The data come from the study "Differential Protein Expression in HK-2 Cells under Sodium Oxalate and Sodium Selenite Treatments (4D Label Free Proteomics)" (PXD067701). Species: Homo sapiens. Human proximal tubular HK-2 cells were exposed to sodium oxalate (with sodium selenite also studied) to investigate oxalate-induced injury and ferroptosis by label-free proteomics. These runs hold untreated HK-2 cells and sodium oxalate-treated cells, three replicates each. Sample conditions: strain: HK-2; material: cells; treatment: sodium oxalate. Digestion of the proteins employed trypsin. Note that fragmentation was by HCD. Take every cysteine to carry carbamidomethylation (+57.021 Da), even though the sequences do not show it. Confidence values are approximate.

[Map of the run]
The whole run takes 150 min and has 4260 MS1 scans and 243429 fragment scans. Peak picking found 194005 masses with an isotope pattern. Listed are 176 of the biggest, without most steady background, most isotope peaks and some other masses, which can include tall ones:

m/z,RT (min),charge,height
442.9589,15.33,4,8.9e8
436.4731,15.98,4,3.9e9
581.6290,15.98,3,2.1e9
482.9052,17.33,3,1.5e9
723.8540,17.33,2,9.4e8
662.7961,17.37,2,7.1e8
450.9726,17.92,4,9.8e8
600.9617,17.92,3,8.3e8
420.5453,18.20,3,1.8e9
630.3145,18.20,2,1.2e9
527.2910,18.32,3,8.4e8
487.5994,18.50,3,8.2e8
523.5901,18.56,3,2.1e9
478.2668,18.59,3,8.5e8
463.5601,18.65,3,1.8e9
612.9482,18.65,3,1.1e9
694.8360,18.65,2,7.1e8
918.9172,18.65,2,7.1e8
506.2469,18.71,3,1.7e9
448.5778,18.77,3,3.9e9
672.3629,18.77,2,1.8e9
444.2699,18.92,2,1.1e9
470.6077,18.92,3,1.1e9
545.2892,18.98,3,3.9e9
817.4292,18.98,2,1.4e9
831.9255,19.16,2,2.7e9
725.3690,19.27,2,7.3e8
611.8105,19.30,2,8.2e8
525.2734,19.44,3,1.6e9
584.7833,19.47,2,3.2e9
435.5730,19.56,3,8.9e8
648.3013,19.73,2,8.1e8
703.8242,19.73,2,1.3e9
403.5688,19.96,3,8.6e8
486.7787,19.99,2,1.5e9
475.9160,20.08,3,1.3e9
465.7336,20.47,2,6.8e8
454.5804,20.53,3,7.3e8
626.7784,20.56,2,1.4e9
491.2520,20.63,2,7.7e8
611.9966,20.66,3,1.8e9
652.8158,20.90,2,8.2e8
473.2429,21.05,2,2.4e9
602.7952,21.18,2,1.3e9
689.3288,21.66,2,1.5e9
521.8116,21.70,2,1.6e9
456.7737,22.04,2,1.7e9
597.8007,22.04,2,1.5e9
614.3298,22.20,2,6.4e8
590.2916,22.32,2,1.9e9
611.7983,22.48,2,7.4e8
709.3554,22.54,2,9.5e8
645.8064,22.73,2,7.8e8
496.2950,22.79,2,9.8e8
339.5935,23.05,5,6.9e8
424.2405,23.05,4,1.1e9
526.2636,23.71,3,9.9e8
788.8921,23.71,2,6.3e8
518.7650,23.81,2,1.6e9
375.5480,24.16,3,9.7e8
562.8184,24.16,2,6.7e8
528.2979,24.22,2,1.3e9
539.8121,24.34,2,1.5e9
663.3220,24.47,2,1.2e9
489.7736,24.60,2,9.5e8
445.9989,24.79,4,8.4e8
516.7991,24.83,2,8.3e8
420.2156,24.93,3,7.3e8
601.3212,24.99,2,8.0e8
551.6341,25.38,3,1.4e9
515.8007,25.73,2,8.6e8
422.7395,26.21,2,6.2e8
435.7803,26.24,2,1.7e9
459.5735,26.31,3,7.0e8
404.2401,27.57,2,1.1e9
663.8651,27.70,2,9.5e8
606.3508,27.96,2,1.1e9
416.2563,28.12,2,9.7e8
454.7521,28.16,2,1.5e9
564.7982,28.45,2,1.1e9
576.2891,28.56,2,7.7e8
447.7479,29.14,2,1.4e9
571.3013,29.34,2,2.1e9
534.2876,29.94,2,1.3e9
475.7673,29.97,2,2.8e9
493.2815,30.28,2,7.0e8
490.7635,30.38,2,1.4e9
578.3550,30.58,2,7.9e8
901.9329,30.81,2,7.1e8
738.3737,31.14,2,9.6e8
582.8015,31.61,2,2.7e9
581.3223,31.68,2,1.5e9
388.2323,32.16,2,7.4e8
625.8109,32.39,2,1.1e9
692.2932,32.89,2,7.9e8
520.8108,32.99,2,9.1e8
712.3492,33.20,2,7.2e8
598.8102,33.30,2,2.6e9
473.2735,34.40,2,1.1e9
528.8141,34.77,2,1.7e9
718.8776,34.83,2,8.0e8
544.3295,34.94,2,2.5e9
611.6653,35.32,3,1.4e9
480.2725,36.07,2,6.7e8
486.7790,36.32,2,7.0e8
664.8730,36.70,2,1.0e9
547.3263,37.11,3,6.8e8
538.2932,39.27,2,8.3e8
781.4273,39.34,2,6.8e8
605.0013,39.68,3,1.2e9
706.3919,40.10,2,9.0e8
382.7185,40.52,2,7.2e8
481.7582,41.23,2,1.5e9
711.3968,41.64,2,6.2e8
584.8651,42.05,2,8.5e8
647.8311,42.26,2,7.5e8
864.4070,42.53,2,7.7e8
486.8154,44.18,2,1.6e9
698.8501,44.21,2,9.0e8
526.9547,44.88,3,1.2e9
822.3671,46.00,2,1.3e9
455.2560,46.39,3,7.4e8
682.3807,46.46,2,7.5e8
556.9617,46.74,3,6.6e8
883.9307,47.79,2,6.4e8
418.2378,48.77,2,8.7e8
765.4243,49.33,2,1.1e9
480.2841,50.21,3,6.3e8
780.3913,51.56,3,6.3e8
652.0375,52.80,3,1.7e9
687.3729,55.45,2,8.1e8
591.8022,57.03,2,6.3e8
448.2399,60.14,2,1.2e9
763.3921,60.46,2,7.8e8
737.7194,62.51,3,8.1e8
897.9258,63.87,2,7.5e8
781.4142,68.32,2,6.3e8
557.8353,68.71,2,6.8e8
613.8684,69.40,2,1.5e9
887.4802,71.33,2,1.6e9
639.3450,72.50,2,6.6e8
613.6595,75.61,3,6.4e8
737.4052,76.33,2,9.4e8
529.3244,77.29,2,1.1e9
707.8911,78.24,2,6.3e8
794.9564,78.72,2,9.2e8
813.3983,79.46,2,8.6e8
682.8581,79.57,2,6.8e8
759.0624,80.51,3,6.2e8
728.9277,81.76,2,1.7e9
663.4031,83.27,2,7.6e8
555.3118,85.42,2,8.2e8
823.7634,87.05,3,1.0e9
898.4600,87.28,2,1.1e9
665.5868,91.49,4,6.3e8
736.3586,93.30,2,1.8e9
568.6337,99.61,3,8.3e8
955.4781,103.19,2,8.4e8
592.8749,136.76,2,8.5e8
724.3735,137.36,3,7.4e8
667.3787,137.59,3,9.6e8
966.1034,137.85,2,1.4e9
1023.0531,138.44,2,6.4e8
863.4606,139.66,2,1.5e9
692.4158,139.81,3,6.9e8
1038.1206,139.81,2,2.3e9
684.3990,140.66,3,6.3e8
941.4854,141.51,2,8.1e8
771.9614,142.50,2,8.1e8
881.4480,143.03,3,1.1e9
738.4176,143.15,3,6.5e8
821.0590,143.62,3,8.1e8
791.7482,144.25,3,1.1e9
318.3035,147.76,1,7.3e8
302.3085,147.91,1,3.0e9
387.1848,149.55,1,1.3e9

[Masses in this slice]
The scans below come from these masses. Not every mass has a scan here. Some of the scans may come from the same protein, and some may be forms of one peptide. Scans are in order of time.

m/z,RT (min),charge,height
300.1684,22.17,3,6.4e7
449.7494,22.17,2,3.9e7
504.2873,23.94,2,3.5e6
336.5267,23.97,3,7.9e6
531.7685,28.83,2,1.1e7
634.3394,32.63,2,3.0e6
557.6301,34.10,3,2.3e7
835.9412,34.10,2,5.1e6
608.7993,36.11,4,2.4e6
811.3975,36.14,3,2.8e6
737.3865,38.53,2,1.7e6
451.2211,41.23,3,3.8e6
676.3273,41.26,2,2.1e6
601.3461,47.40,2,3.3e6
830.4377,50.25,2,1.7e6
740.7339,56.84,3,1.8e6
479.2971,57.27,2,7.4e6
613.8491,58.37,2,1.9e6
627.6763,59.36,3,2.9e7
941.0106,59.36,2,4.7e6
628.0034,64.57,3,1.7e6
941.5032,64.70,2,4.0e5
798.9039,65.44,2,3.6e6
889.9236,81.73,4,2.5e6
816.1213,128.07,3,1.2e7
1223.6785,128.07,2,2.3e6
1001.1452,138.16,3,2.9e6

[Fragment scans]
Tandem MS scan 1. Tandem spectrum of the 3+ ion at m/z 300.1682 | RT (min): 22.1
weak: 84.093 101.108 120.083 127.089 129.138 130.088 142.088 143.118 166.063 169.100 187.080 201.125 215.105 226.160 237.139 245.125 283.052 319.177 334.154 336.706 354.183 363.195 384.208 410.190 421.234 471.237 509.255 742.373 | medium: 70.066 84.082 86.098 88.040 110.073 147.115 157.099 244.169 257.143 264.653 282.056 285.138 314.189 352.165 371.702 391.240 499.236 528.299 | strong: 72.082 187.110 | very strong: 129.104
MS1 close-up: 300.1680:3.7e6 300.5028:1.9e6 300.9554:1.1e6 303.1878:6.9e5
Fragment assignments:
| m/z | ion |
|---|---|
| 147.115 | y1 |
| 244.169 | y2 |
| 391.240 | y3 |
| 528.299 | y4 |
| 264.653 | y4^2 |
| 314.189 | y5^2 |
| 371.702 | y6^2 |
| 421.234 | y7^2 |
| 157.099 | b2 |
| 130.088 | y1-NH3 |
| 226.160 | y2-H2O |
| 129.104 | a2 |
| 187.110 | int(VD-CO) |
| 215.105 | int(VD) |
| 237.139 | int(VH) |
| 257.143 | int(HF-CO) |
| 285.138 | int(HF) |
| 352.165 | int(DVH) |
| 384.208 | int(VHF) |
| 499.236 | int(DVHF) |
| 70.066 | immonium P |
| 72.082 | immonium V |
| 84.082 | immonium K-NH3 |
| 88.040 | immonium D |
| 101.108 | immonium K |
| 110.073 | immonium H |
| 120.083 | immonium F |
Match: GVDVHFPK (confidence 0.99)
From: Neuroblast differentiation-associated protein AHNAK (AHNAK, Q09666)

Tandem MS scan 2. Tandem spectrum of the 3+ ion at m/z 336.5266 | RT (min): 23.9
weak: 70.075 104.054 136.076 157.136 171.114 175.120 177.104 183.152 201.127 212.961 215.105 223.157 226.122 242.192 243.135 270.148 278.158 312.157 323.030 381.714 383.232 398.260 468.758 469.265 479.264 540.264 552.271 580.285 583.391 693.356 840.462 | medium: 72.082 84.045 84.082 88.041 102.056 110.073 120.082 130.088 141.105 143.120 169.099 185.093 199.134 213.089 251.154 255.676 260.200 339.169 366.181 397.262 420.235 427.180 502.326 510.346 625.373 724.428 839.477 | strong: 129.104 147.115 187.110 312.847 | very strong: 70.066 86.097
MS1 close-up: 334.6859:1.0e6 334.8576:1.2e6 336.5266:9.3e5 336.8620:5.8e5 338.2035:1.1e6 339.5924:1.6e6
Fragment assignments:
| m/z | ion |
|---|---|
| 147.115 | y1 |
| 260.200 | y2 |
| 397.262 | y3 |
| 199.134 | y3^2 |
| 510.346 | y4 |
| 255.676 | y4^2 |
| 625.373 | y5 |
| 839.477 | y7 |
| 420.235 | y7^2 |
| 312.847 | y8^3 |
| 169.099 | b2 |
| 129.104 | y1-H2O |
| 130.088 | y1-NH3 |
| 141.105 | a2 |
| 185.093 | int(PD-CO) |
| 187.110 | int(DV-CO) |
| 213.089 | int(PD) |
| 215.105 | int(DV) |
| 223.157 | int(LH-CO) |
| 251.154 | int(LH) |
| 312.157 | int(PDV) |
| 366.181 | int(DLH) |
| 479.264 | int(DLHL) |
| 70.066 | immonium P |
| 72.082 | immonium V |
| 84.082 | immonium K-NH3 |
| 86.097 | immonium L/I |
| 88.041 | immonium D |
| 110.073 | immonium H |
Match: APDVDLHLK (confidence 0.99)
From: Neuroblast differentiation-associated protein AHNAK (AHNAK, Q09666)

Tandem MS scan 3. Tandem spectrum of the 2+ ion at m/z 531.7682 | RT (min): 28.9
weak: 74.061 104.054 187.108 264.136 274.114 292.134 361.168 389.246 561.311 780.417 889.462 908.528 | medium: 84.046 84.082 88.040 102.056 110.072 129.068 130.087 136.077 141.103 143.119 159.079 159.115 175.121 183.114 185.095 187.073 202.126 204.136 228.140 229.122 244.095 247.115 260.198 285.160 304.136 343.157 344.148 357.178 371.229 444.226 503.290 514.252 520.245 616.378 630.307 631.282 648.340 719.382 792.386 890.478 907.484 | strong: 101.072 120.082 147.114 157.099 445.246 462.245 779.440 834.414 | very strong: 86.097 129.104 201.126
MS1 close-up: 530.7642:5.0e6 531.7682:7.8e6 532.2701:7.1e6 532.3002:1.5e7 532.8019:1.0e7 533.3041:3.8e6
Fragment assignments:
| m/z | ion |
|---|---|
| 147.114 | y1 |
| 462.245 | y4 |
| 561.311 | y5 |
| 648.340 | y6 |
| 719.382 | y7 |
| 834.414 | y8 |
| 229.122 | b2 |
| 344.148 | b3 |
| 129.104 | y1-H2O |
| 130.087 | y1-NH3 |
| 444.226 | y4-H2O |
| 88.040 | a1 |
| 201.126 | a2 |
| 84.082 | immonium K-NH3 |
| 86.097 | immonium L/I |
| 104.054 | immonium M |
Match: DLDASVPSMK (confidence 0.99)
From: Neuroblast differentiation-associated protein AHNAK (AHNAK, Q09666)

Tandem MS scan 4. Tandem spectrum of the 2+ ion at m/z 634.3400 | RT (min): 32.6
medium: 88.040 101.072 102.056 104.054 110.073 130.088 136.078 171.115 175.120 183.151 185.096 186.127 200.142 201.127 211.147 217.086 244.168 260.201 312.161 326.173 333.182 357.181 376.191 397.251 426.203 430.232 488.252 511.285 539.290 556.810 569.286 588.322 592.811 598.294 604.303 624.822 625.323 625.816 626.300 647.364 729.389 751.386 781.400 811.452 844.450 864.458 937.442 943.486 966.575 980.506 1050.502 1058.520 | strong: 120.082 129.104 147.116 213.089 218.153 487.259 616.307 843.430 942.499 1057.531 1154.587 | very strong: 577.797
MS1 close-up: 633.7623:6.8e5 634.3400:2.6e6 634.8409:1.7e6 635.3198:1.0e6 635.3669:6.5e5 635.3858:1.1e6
Fragment assignments:
| m/z | ion |
|---|---|
| 147.116 | y1 |
| 218.153 | y2 |
| 333.182 | y3 |
| 430.232 | y4 |
| 487.259 | y5 |
| 616.307 | y6 |
| 729.389 | y7 |
| 843.430 | y8 |
| 942.499 | y9 |
| 1057.531 | y10 |
| 1154.587 | y11 |
| 577.797 | y11^2 |
| 211.147 | b2 |
| 326.173 | b3 |
| 539.290 | b5 |
| 129.104 | y1-H2O |
| 130.088 | y1-NH3 |
| 200.142 | y2-H2O |
| 201.127 | y2-NH3 |
| 598.294 | y6-H2O |
| 569.286 | y11-NH3^2 |
| 183.151 | a2 |
| 185.096 | int(PD-CO) |
| 213.089 | int(PD) |
| 312.161 | int(PDV) |
| 357.181 | int(NIE) |
| 426.203 | int(PDVN) |
| 88.040 | immonium D |
| 102.056 | immonium E |
Match: IPDVNIEGPDAK (confidence 0.99)
From: Neuroblast differentiation-associated protein AHNAK (AHNAK, Q09666)

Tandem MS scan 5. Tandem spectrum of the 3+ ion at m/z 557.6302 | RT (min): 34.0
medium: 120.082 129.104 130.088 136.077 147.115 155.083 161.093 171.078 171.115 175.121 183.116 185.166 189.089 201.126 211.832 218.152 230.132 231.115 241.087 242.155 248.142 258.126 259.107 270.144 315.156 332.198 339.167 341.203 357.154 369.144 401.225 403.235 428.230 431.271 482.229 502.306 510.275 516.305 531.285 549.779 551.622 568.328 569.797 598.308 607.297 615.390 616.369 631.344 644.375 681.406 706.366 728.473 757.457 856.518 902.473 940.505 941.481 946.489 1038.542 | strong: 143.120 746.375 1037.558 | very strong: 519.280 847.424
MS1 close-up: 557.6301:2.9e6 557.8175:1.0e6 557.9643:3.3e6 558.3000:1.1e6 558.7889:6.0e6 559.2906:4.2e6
Fragment assignments:
| m/z | ion |
|---|---|
| 147.115 | y1 |
| 218.152 | y2 |
| 332.198 | y3 |
| 431.271 | y4 |
| 568.328 | y5 |
| 681.406 | y6 |
| 940.505 | y9 |
| 1037.558 | y10 |
| 519.280 | y10^2 |
| 569.797 | y11^2 |
| 129.104 | y1-H2O |
| 130.088 | y1-NH3 |
| 201.126 | y2-NH3 |
| 510.275 | y10-H2O^2 |
| 258.126 | b2-H2O |
| 259.107 | b2-NH3 |
| 428.230 | b4-H2O |
| 248.142 | a2 |
| 551.622 | parent-H2O^3 |
| 120.082 | immonium F |
Match: QFGISTPGSDLHVNAK (confidence 0.90)
From: Neuroblast differentiation-associated protein AHNAK (AHNAK, Q09666)

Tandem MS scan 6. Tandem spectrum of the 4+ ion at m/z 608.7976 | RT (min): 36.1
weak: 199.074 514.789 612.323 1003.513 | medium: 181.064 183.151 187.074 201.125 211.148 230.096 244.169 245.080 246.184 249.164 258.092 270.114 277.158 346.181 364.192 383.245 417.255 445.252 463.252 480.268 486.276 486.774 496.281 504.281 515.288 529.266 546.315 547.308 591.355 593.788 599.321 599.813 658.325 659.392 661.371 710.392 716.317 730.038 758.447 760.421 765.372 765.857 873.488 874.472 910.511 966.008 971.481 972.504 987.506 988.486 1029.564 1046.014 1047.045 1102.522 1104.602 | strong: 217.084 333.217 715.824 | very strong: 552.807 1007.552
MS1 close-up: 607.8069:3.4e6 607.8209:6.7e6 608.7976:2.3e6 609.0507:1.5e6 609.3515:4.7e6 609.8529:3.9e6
Fragment assignments:
| m/z | ion |
|---|---|
| 246.184 | y2 |
| 383.245 | y3 |
| 546.315 | y4 |
| 659.392 | y5 |
| 873.488 | y7 |
| 966.008 | y17^2 |
| 1046.014 | y18^2 |
| 730.038 | y19^3 |
| 245.080 | b2 |
| 715.824 | b13^2 |
| 217.084 | a2 |
Match: DEPCSSTSRPALEEDVIYHVK (confidence 0.90)
From: E3 ubiquitin-protein ligase UHRF1 (UHRF1, Q96T88)

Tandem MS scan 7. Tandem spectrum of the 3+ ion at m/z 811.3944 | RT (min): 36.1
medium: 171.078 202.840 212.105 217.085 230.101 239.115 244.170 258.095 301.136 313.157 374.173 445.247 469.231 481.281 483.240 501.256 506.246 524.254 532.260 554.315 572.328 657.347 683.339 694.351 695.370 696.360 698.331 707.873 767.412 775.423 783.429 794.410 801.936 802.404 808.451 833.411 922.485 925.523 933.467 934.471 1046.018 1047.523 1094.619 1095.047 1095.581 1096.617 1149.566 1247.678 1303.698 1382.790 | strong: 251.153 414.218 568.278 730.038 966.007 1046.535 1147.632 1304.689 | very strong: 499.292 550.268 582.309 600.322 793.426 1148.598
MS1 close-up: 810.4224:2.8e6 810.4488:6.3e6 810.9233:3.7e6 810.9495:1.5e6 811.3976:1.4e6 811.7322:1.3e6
Fragment assignments:
| m/z | ion |
|---|---|
| 922.485 | y16^2 |
| 966.007 | y17^2 |
| 1046.018 | y18^2 |
| 217.085 | a2 |
Match: DEPCSSTSRPALEEDVIYHVK (confidence 0.60)
From: E3 ubiquitin-protein ligase UHRF1 (UHRF1, Q96T88), if the peptide is right

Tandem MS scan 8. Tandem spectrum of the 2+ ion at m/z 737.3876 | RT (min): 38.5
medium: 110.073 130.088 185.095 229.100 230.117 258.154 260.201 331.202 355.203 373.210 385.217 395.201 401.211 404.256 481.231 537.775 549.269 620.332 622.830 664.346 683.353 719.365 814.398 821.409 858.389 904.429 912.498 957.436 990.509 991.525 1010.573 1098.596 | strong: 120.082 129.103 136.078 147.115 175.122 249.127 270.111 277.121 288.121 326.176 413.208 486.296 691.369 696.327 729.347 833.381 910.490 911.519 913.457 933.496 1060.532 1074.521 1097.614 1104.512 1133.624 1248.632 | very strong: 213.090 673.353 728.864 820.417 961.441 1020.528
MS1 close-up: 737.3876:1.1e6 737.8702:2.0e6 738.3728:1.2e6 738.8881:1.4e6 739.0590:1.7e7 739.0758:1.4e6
Fragment assignments:
| m/z | ion |
|---|---|
| 147.115 | y1 |
| 260.201 | y2 |
| 404.256 | y4 |
| 620.332 | y6 |
| 691.369 | y7 |
| 820.417 | y8 |
| 933.496 | y9 |
| 1020.528 | y10 |
| 1133.624 | y11 |
| 1248.632 | y12 |
| 673.353 | y13^2 |
| 129.103 | y1-H2O |
| 130.088 | y1-NH3 |
| 664.346 | y13-H2O^2 |
| 728.864 | parent-NH3^2 |
| 270.111 | int(EAS-H2O) |
| 288.121 | int(EAS) |
| 326.176 | int(PDL) |
| 401.211 | int(SLEA) |
| 413.208 | int(PDLS) |
Match: GAPDLSLEASEGSIK (confidence 0.99)
From: Neuroblast differentiation-associated protein AHNAK (AHNAK, Q09666)

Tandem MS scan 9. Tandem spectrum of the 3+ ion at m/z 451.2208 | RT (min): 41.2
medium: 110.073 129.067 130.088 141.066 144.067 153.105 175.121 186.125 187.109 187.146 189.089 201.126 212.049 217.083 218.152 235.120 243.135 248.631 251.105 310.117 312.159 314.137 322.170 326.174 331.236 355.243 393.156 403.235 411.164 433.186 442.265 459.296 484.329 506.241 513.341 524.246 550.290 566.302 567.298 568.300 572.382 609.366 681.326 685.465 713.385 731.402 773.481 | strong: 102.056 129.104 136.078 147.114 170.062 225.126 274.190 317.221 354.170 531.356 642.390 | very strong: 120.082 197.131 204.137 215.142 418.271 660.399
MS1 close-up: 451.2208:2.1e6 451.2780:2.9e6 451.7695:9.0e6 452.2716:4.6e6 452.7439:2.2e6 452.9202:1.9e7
Fragment assignments:
| m/z | ion |
|---|---|
| 175.121 | y1 |
| 274.190 | y2 |
| 403.235 | y3 |
| 566.302 | y4 |
| 681.326 | y5 |
| 310.117 | b3 |
| 411.164 | b4 |
| 524.246 | b5 |
| 393.156 | b4-H2O |
| 506.241 | b5-H2O |
| 102.056 | immonium E |
| 110.073 | immonium H |
| 120.082 | immonium F |
| 136.078 | immonium Y |
Match: DGHTLFDYEVR (confidence 0.99)
From: E3 ubiquitin-protein ligase UHRF1 (UHRF1, Q96T88)

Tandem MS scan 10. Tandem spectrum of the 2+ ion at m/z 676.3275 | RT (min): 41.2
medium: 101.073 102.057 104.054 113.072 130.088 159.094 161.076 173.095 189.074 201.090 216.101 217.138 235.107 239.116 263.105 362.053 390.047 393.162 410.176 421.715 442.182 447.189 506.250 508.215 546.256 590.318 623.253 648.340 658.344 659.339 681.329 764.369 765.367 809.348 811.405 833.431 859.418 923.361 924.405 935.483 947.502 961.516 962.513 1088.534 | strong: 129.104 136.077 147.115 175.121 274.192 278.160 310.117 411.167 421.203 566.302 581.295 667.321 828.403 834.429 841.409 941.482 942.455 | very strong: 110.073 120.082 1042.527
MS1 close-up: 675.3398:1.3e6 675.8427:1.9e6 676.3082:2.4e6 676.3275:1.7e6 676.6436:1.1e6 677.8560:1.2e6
Same neutral mass as scan 9, at another charge and at about the same time. Recurring here: that scan's b3, b4, y1, y2, y4 and y5.
Fragment assignments:
| m/z | ion |
|---|---|
| 175.121 | y1 |
| 274.192 | y2 |
| 566.302 | y4 |
| 681.329 | y5 |
| 828.403 | y6 |
| 941.482 | y7 |
| 1042.527 | y8 |
| 310.117 | b3 |
| 411.167 | b4 |
| 581.295 | y9-H2O^2 |
| 393.162 | b4-H2O |
| 506.250 | b5-H2O |
| 667.321 | parent-H2O^2 |
| 239.116 | int(HT) |
| 263.105 | int(FD) |
| 102.057 | immonium E |
| 110.073 | immonium H |
| 120.082 | immonium F |
| 136.077 | immonium Y |
Match: DGHTLFDYEVR (confidence 0.99)
From: E3 ubiquitin-protein ligase UHRF1 (UHRF1, Q96T88)

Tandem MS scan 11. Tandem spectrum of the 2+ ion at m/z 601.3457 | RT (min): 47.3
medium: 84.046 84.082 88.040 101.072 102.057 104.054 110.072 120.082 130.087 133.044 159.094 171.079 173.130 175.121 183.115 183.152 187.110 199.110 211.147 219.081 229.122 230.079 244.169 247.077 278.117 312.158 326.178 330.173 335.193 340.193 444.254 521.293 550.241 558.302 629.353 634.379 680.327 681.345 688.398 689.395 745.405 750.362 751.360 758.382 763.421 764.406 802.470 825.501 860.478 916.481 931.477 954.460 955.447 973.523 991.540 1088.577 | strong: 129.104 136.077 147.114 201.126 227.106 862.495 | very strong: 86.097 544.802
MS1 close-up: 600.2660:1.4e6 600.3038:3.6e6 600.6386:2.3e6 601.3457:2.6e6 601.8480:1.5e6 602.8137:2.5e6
Fragment assignments:
| m/z | ion |
|---|---|
| 147.114 | y1 |
| 335.193 | y3 |
| 521.293 | y5 |
| 634.379 | y6 |
| 763.421 | y7 |
| 862.495 | y8 |
| 991.540 | y9 |
| 1088.577 | y10 |
| 544.802 | y10^2 |
| 211.147 | b2 |
| 340.193 | b3 |
| 129.104 | y1-H2O |
| 130.087 | y1-NH3 |
| 745.405 | y7-H2O |
| 973.523 | y9-H2O |
| 183.152 | a2 |
| 84.046 | immonium E-H2O |
| 84.082 | immonium K-NH3 |
| 86.097 | immonium L/I |
| 102.057 | immonium E |
Match: LPEVELSVSTK (confidence 0.99)
From: Neuroblast differentiation-associated protein AHNAK (AHNAK, Q09666)

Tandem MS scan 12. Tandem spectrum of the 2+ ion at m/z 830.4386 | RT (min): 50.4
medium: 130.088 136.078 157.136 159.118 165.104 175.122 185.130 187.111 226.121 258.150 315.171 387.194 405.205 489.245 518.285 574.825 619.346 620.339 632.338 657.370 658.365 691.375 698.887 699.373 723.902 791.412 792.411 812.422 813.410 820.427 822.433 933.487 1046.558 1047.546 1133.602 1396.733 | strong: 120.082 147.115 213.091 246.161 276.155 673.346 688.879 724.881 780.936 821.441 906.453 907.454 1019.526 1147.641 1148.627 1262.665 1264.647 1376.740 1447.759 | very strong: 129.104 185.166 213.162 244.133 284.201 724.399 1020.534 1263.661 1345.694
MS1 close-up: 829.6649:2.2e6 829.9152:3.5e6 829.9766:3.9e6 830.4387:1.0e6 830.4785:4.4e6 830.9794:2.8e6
Compared with scan 8, this peptide measures about 186.10 Da heavier. Shared peaks include scan 8's y1, y6, y7, y8, y9, y10, y11 and y13^2.
Fragment assignments:
| m/z | ion |
|---|---|
| 147.115 | y1 |
| 620.339 | y6 |
| 691.375 | y7 |
| 820.427 | y8 |
| 933.487 | y9 |
| 1020.534 | y10 |
| 1133.602 | y11 |
| 1345.694 | y13 |
| 673.346 | y13^2 |
| 187.111 | b2 |
| 244.133 | b3 |
| 315.171 | b4 |
| 129.104 | y1-H2O |
| 130.088 | y1-NH3 |
| 226.121 | b3-H2O |
| 822.433 | b9-H2O |
| 159.118 | a2 |
| 821.441 | parent-H2O^2 |
| 258.150 | int(GSI) |
| 387.194 | int(EGSI) |
Match: SVGAPDLSLEASEGSIK (confidence 0.99)
From: Neuroblast differentiation-associated protein AHNAK (AHNAK, Q09666)

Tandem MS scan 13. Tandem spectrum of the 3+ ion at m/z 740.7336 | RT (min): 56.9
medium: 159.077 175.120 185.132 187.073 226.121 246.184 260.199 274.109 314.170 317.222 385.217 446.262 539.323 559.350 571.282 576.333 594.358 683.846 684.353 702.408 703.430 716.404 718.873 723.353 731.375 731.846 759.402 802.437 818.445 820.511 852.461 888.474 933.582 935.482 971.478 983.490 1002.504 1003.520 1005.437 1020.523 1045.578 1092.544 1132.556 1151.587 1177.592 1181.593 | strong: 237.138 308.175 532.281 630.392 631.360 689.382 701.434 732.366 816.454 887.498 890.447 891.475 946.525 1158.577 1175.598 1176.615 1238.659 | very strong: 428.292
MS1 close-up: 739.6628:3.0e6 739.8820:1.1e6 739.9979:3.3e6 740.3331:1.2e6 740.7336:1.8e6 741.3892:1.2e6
Fragment assignments: nothing assigned
Match: unidentified

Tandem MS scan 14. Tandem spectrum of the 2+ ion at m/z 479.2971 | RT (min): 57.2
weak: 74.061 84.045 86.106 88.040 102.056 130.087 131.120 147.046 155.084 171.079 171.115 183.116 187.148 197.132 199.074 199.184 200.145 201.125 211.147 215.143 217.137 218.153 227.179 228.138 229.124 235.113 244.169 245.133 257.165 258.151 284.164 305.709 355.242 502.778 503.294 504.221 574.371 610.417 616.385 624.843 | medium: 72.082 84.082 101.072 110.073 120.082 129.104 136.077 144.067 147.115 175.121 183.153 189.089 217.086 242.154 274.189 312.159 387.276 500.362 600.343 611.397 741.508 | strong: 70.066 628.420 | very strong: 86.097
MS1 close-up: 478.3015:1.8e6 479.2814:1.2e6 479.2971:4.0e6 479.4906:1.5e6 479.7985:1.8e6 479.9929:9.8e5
Fragment assignments:
| m/z | ion |
|---|---|
| 175.121 | y1 |
| 274.189 | y2 |
| 387.276 | y3 |
| 500.362 | y4 |
| 628.420 | y5 |
| 741.508 | y6 |
| 217.086 | b2 |
| 257.165 | y2-NH3 |
| 611.397 | y5-NH3 |
| 199.074 | b2-H2O |
| 312.159 | b3-H2O |
| 88.040 | a1 |
| 189.089 | a2 |
| 187.148 | int(TI-CO) |
| 197.132 | int(TI-H2O) |
| 199.184 | int(LL-CO) |
| 215.143 | int(TI) |
| 227.179 | int(LL) |
| 242.154 | int(IQ) |
| 72.082 | immonium V |
| 74.061 | immonium T |
| 84.045 | immonium Q-NH3 |
| 86.097 | immonium L/I |
| 101.072 | immonium Q |
Match: DTIQLLVR (confidence 0.99)
From: E3 ubiquitin-protein ligase UHRF1 (UHRF1, Q96T88)

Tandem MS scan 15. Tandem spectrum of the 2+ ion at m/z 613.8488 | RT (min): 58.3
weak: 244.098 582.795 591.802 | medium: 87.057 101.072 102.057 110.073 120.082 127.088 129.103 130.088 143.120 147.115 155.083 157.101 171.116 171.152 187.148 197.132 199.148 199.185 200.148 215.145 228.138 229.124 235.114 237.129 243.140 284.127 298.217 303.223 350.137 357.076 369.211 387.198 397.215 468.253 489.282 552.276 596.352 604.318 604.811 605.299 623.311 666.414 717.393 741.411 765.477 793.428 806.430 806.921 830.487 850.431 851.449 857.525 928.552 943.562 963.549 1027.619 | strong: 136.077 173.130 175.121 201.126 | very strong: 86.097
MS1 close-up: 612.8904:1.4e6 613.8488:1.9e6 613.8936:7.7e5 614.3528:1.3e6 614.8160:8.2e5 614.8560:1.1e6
Fragment assignments:
| m/z | ion |
|---|---|
| 175.121 | y1 |
| 489.282 | y4 |
| 604.318 | y5 |
| 717.393 | y6 |
| 830.487 | y7 |
| 943.562 | y8 |
| 155.083 | b2 |
| 284.127 | b3 |
| 397.215 | b4 |
| 127.088 | a2 |
| 86.097 | immonium L/I |
| 87.057 | immonium N |
| 102.057 | immonium E |
Match: GPELLLDSNIR (confidence 0.99)
From: ER membrane protein complex subunit 3 (EMC3, Q9P0I2)

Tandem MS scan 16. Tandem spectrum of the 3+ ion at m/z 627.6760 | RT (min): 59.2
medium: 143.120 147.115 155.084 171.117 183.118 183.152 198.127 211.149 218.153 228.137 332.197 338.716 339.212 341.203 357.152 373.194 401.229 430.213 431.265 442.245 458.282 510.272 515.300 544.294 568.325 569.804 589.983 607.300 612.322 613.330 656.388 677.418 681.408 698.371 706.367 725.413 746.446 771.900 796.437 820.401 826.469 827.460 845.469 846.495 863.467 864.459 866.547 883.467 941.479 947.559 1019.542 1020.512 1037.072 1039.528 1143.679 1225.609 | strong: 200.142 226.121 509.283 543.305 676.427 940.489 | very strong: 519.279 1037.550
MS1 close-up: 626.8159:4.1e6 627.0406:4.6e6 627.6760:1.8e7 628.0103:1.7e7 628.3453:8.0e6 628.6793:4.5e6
Compared with scan 5, the neutral mass is about 210.14 Da heavier. Recurring here: that scan's y3, y4, y5, y6, y9, y10, y10^2 and y11^2.
Fragment assignments:
| m/z | ion |
|---|---|
| 147.115 | y1 |
| 218.153 | y2 |
| 332.197 | y3 |
| 431.265 | y4 |
| 568.325 | y5 |
| 681.408 | y6 |
| 341.203 | y6^2 |
| 796.437 | y7 |
| 883.467 | y8 |
| 442.245 | y8^2 |
| 940.489 | y9 |
| 1037.550 | y10 |
| 519.279 | y10^2 |
| 569.804 | y11^2 |
| 1225.609 | y12 |
| 698.371 | y14^2 |
| 771.900 | y15^2 |
| 211.149 | b2 |
| 339.212 | b3 |
| 543.305 | b5 |
| 656.388 | b6 |
| 200.142 | y2-H2O |
| 1019.542 | y10-H2O |
| 1020.512 | y10-NH3 |
| 510.272 | y10-H2O^2 |
| 725.413 | b7-H2O |
| 826.469 | b8-H2O |
| 183.152 | a2 |
| 515.300 | a5 |
| 155.084 | int(PG) |
| 198.127 | int(PQ-CO) |
| 226.121 | int(PQ) |
| 373.194 | int(PQF) |
| 430.213 | int(PQFG) |
Match: LPQFGISTPGSDLHVNAK (confidence 0.99)
From: Neuroblast differentiation-associated protein AHNAK (AHNAK, Q09666)

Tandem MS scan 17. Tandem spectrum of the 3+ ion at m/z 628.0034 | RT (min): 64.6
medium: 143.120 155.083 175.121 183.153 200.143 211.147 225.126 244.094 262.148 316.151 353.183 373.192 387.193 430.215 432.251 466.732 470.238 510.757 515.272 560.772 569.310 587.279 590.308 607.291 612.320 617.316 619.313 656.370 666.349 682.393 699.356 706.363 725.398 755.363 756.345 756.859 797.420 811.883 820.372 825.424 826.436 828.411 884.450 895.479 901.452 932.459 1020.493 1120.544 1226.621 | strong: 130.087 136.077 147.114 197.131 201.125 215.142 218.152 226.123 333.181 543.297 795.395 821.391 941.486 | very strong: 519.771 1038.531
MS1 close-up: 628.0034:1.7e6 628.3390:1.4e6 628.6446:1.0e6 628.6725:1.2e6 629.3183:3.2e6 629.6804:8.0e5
Against scan 16, this peptide measures about 0.98 Da heavier. The peaks in common include scan 16's b2, b5, y1 and y2. Shifted by that mass: that scan's y3 to 333.181, y4 to 432.251, y5 to 569.310, y6 to 682.393, y7 to 797.420.
Fragment assignments:
| m/z | ion |
|---|---|
| 147.114 | y1 |
| 218.152 | y2 |
| 333.181 | y3 |
| 432.251 | y4 |
| 569.310 | y5 |
| 682.393 | y6 |
| 797.420 | y7 |
| 884.450 | y8 |
| 941.486 | y9 |
| 1038.531 | y10 |
| 519.771 | y10^2 |
| 1226.621 | y12 |
| 515.272 | y15^3 |
| 590.308 | y17^3 |
| 211.147 | b2 |
| 543.297 | b5 |
| 656.370 | b6 |
| 130.087 | y1-NH3 |
| 200.143 | y2-H2O |
| 201.125 | y2-NH3 |
| 316.151 | y3-NH3 |
| 510.757 | y10-H2O^2 |
| 725.398 | b7-H2O |
| 183.153 | a2 |
| 155.083 | int(PG) |
| 226.123 | int(PQ) |
| 373.192 | int(PQF) |
| 430.215 | int(PQFG) |
| 607.291 | int(PGSDLH) |
Match: LPQFGISTPGSDLHVN(+0.98)AK (confidence 0.99)
From: Neuroblast differentiation-associated protein AHNAK (AHNAK, Q09666)

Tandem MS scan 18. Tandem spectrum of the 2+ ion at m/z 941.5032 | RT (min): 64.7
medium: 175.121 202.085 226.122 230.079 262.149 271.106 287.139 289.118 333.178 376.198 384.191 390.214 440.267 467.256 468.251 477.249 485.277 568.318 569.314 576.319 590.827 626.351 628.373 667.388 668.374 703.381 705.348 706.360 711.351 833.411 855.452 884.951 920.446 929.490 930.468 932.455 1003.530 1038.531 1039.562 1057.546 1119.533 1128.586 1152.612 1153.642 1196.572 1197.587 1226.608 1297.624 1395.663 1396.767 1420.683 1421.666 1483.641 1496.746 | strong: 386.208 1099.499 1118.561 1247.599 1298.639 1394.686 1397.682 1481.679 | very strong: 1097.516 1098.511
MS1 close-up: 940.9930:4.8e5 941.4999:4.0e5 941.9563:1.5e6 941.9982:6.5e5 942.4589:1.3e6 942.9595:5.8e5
The same neutral mass and time as scan 17, whose y3, y5, y10 and y12 are here too. So it is probably the same peptide, although on its own this scan gives no match.
Fragment assignments: nothing assigned
Match: unknown

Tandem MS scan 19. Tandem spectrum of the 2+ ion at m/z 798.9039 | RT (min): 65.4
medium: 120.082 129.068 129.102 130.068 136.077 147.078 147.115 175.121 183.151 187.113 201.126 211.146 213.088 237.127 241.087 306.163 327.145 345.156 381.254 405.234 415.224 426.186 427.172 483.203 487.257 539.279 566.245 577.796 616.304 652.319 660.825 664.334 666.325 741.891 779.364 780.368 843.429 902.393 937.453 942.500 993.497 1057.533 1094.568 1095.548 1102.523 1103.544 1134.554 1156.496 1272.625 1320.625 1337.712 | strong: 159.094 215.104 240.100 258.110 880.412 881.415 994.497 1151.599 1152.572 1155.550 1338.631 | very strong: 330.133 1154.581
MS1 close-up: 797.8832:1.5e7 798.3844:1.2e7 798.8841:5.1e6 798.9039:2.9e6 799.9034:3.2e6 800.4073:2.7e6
Relative to scan 4, the neutral mass is about 329.13 Da heavier. Shared peaks include scan 4's y1, y5, y6, y8, y9, y10, y11 and y11^2.
Fragment assignments:
| m/z | ion |
|---|---|
| 147.115 | y1 |
| 487.257 | y5 |
| 616.304 | y6 |
| 843.429 | y8 |
| 942.500 | y9 |
| 1057.533 | y10 |
| 1154.581 | y11 |
| 577.796 | y11^2 |
| 215.104 | b2 |
| 330.133 | b3 |
| 129.102 | y1-H2O |
| 201.126 | y2-NH3 |
| 187.113 | a2 |
Match: DVDIPDVNIEGPDAK (confidence 0.99)
From: Neuroblast differentiation-associated protein AHNAK (AHNAK, Q09666)

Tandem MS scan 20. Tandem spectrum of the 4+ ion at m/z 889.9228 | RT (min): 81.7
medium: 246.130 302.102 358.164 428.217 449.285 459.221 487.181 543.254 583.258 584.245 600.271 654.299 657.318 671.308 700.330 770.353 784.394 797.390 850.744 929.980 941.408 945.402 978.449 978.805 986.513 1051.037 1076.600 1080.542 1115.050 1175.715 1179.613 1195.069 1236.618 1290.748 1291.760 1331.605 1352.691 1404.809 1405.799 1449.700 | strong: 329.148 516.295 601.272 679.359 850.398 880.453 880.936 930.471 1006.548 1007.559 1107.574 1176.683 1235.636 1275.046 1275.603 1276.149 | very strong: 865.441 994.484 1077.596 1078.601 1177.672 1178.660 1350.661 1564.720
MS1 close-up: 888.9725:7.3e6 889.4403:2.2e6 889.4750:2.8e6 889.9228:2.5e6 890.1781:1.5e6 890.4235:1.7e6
Fragment assignments:
| m/z | ion |
|---|---|
| 657.318 | y5 |
| 945.402 | y7 |
| 880.453 | y14^2 |
| 929.980 | y15^2 |
| 986.513 | y16^2 |
| 1051.037 | y17^2 |
| 797.390 | y19^3 |
| 1275.603 | y20^2 |
| 850.744 | y20^3 |
| 358.164 | b3 |
Match: VEETFQCICCQ(+0.98)ELVFRPITTVCQHNVCK (confidence 0.80) or VEETFQ(+0.98)CICCQELVFRPITTVCQHNVCK (confidence 0.05)
These differ only in where the modification sits.
From: E3 ubiquitin-protein ligase UHRF1 (UHRF1, Q96T88)

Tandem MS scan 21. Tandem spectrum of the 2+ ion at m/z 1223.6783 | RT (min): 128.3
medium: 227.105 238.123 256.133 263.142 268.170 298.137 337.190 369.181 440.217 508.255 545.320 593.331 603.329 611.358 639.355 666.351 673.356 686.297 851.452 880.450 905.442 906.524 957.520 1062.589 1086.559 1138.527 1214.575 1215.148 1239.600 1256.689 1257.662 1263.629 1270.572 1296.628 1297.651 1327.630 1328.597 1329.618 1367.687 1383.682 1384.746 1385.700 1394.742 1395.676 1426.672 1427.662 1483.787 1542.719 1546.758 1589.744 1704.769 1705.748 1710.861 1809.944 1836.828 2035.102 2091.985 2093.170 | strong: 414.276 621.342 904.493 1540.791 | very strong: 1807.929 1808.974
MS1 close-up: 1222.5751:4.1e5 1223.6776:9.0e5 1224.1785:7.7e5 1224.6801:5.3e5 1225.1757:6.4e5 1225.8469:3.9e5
Fragment assignments:
| m/z | ion |
|---|---|
| 414.276 | y4 |
| 545.320 | y5 |
| 957.520 | y9 |
| 1086.559 | y10 |
| 1256.689 | y12 |
| 1384.746 | y13 |
| 1483.787 | y14 |
| 1540.791 | y15 |
| 904.493 | y18^2 |
| 2035.102 | y21 |
| 256.133 | b3 |
| 639.355 | b8 |
| 1062.589 | b13 |
| 1367.687 | y13-NH3 |
| 238.123 | b3-H2O |
| 337.190 | b4-H2O |
| 508.255 | b7-H2O |
| 621.342 | b8-H2O |
| 1215.148 | parent-NH3^2 |
Match: GPTVGGGLPGIGVQGLEGNLQMPGIK (confidence 0.90)
From: Neuroblast differentiation-associated protein AHNAK (AHNAK, Q09666)

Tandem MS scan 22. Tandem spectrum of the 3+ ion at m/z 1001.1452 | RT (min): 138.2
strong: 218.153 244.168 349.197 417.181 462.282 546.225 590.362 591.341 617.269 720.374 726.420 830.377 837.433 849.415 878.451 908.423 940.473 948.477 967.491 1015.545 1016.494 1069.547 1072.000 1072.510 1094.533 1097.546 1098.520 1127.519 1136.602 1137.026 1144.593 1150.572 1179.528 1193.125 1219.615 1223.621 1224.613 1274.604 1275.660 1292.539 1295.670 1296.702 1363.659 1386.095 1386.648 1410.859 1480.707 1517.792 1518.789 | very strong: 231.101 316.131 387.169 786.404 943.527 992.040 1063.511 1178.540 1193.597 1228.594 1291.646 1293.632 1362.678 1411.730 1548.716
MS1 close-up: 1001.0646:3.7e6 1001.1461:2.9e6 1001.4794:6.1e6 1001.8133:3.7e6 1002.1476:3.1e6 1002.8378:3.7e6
Fragment assignments:
| m/z | ion |
|---|---|
| 218.153 | y2 |
| 349.197 | y3 |
| 462.282 | y4 |
| 720.374 | y6 |
| 849.415 | y7 |
| 948.477 | y8 |
| 1063.511 | y9 |
| 1178.540 | y10 |
| 1291.646 | y11 |
| 1362.678 | y12 |
| 1548.716 | y13 |
| 1072.000 | y18^2 |
| 1228.594 | y21^2 |
| 231.101 | b2 |
| 417.181 | b3 |
| 546.225 | b4 |
| 617.269 | b5 |
| 1274.604 | y11-NH3 |
| 830.377 | y14-NH3^2 |
| 1127.519 | y19-H2O^2 |
| 1219.615 | y21-H2O^2 |
| 387.169 | int(WEA) |
| 1072.510 | y18^2 isotope |
Match: TEWEALELTDHQWALDDVEEELMAK (confidence 0.99)
From: ER membrane protein complex subunit 3 (EMC3, Q9P0I2)

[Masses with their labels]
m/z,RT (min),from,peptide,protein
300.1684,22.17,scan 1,GVDVHFPK,AHNAK
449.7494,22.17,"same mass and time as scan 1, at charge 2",GVDVHFPK,AHNAK
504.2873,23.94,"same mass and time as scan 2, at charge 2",APDVDLHLK,AHNAK
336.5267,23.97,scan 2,APDVDLHLK,AHNAK
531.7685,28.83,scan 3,DLDASVPSMK,AHNAK
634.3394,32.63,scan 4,IPDVNIEGPDAK,AHNAK
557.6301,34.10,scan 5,QFGISTPGSDLHVNAK,AHNAK
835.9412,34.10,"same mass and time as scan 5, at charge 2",QFGISTPGSDLHVNAK,AHNAK
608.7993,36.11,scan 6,DEPCSSTSRPALEEDVIYHVK,UHRF1
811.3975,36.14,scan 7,DEPCSSTSRPALEEDVIYHVK (uncertain),"UHRF1, if the peptide is right"
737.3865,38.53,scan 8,GAPDLSLEASEGSIK,AHNAK
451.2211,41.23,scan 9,DGHTLFDYEVR,UHRF1
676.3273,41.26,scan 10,DGHTLFDYEVR,UHRF1
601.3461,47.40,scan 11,LPEVELSVSTK,AHNAK
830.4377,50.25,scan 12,SVGAPDLSLEASEGSIK,AHNAK
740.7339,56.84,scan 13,unknown,-
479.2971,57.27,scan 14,DTIQLLVR,UHRF1
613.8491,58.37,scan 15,GPELLLDSNIR,EMC3
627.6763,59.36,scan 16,LPQFGISTPGSDLHVNAK,AHNAK
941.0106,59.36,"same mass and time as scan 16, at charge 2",LPQFGISTPGSDLHVNAK,AHNAK
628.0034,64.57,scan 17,LPQFGISTPGSDLHVN(+0.98)AK,AHNAK
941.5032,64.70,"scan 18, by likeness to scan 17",LPQFGISTPGSDLHVN(+0.98)AK,AHNAK
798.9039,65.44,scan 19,DVDIPDVNIEGPDAK,AHNAK
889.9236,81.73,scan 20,VEETFQCICCQ(+0.98)ELVFRPITTVCQHNVCK (site uncertain),UHRF1
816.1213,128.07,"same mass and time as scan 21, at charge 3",GPTVGGGLPGIGVQGLEGNLQMPGIK,AHNAK
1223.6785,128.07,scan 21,GPTVGGGLPGIGVQGLEGNLQMPGIK,AHNAK
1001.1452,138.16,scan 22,TEWEALELTDHQWALDDVEEELMAK,EMC3

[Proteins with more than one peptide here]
- Scans 1, 2, 3, 4, 5, 8, 11, 12, 16, 17, 19 and 21: 11 peptides of Neuroblast differentiation-associated protein AHNAK (AHNAK, Q09666). These scans cover residues 4817-4831, 4918-4926, 5314-5323, 5386-5402, 5408-5425, 5473-5498, 5679-5686 and 5878-5888 of its 5890 residues.
- Scans 6, 9, 10, 14 and 20: 4 peptides of E3 ubiquitin-protein ligase UHRF1 (UHRF1, Q96T88). These scans cover residues 54-64, 67-74, 167-187 and 718-745 of its 793 residues. Scan 7 may belong here too.
- Scans 15 and 22: 2 peptides of ER membrane protein complex subunit 3 (EMC3, Q9P0I2). These scans cover residues 3-13 and 220-244 of its 261 residues.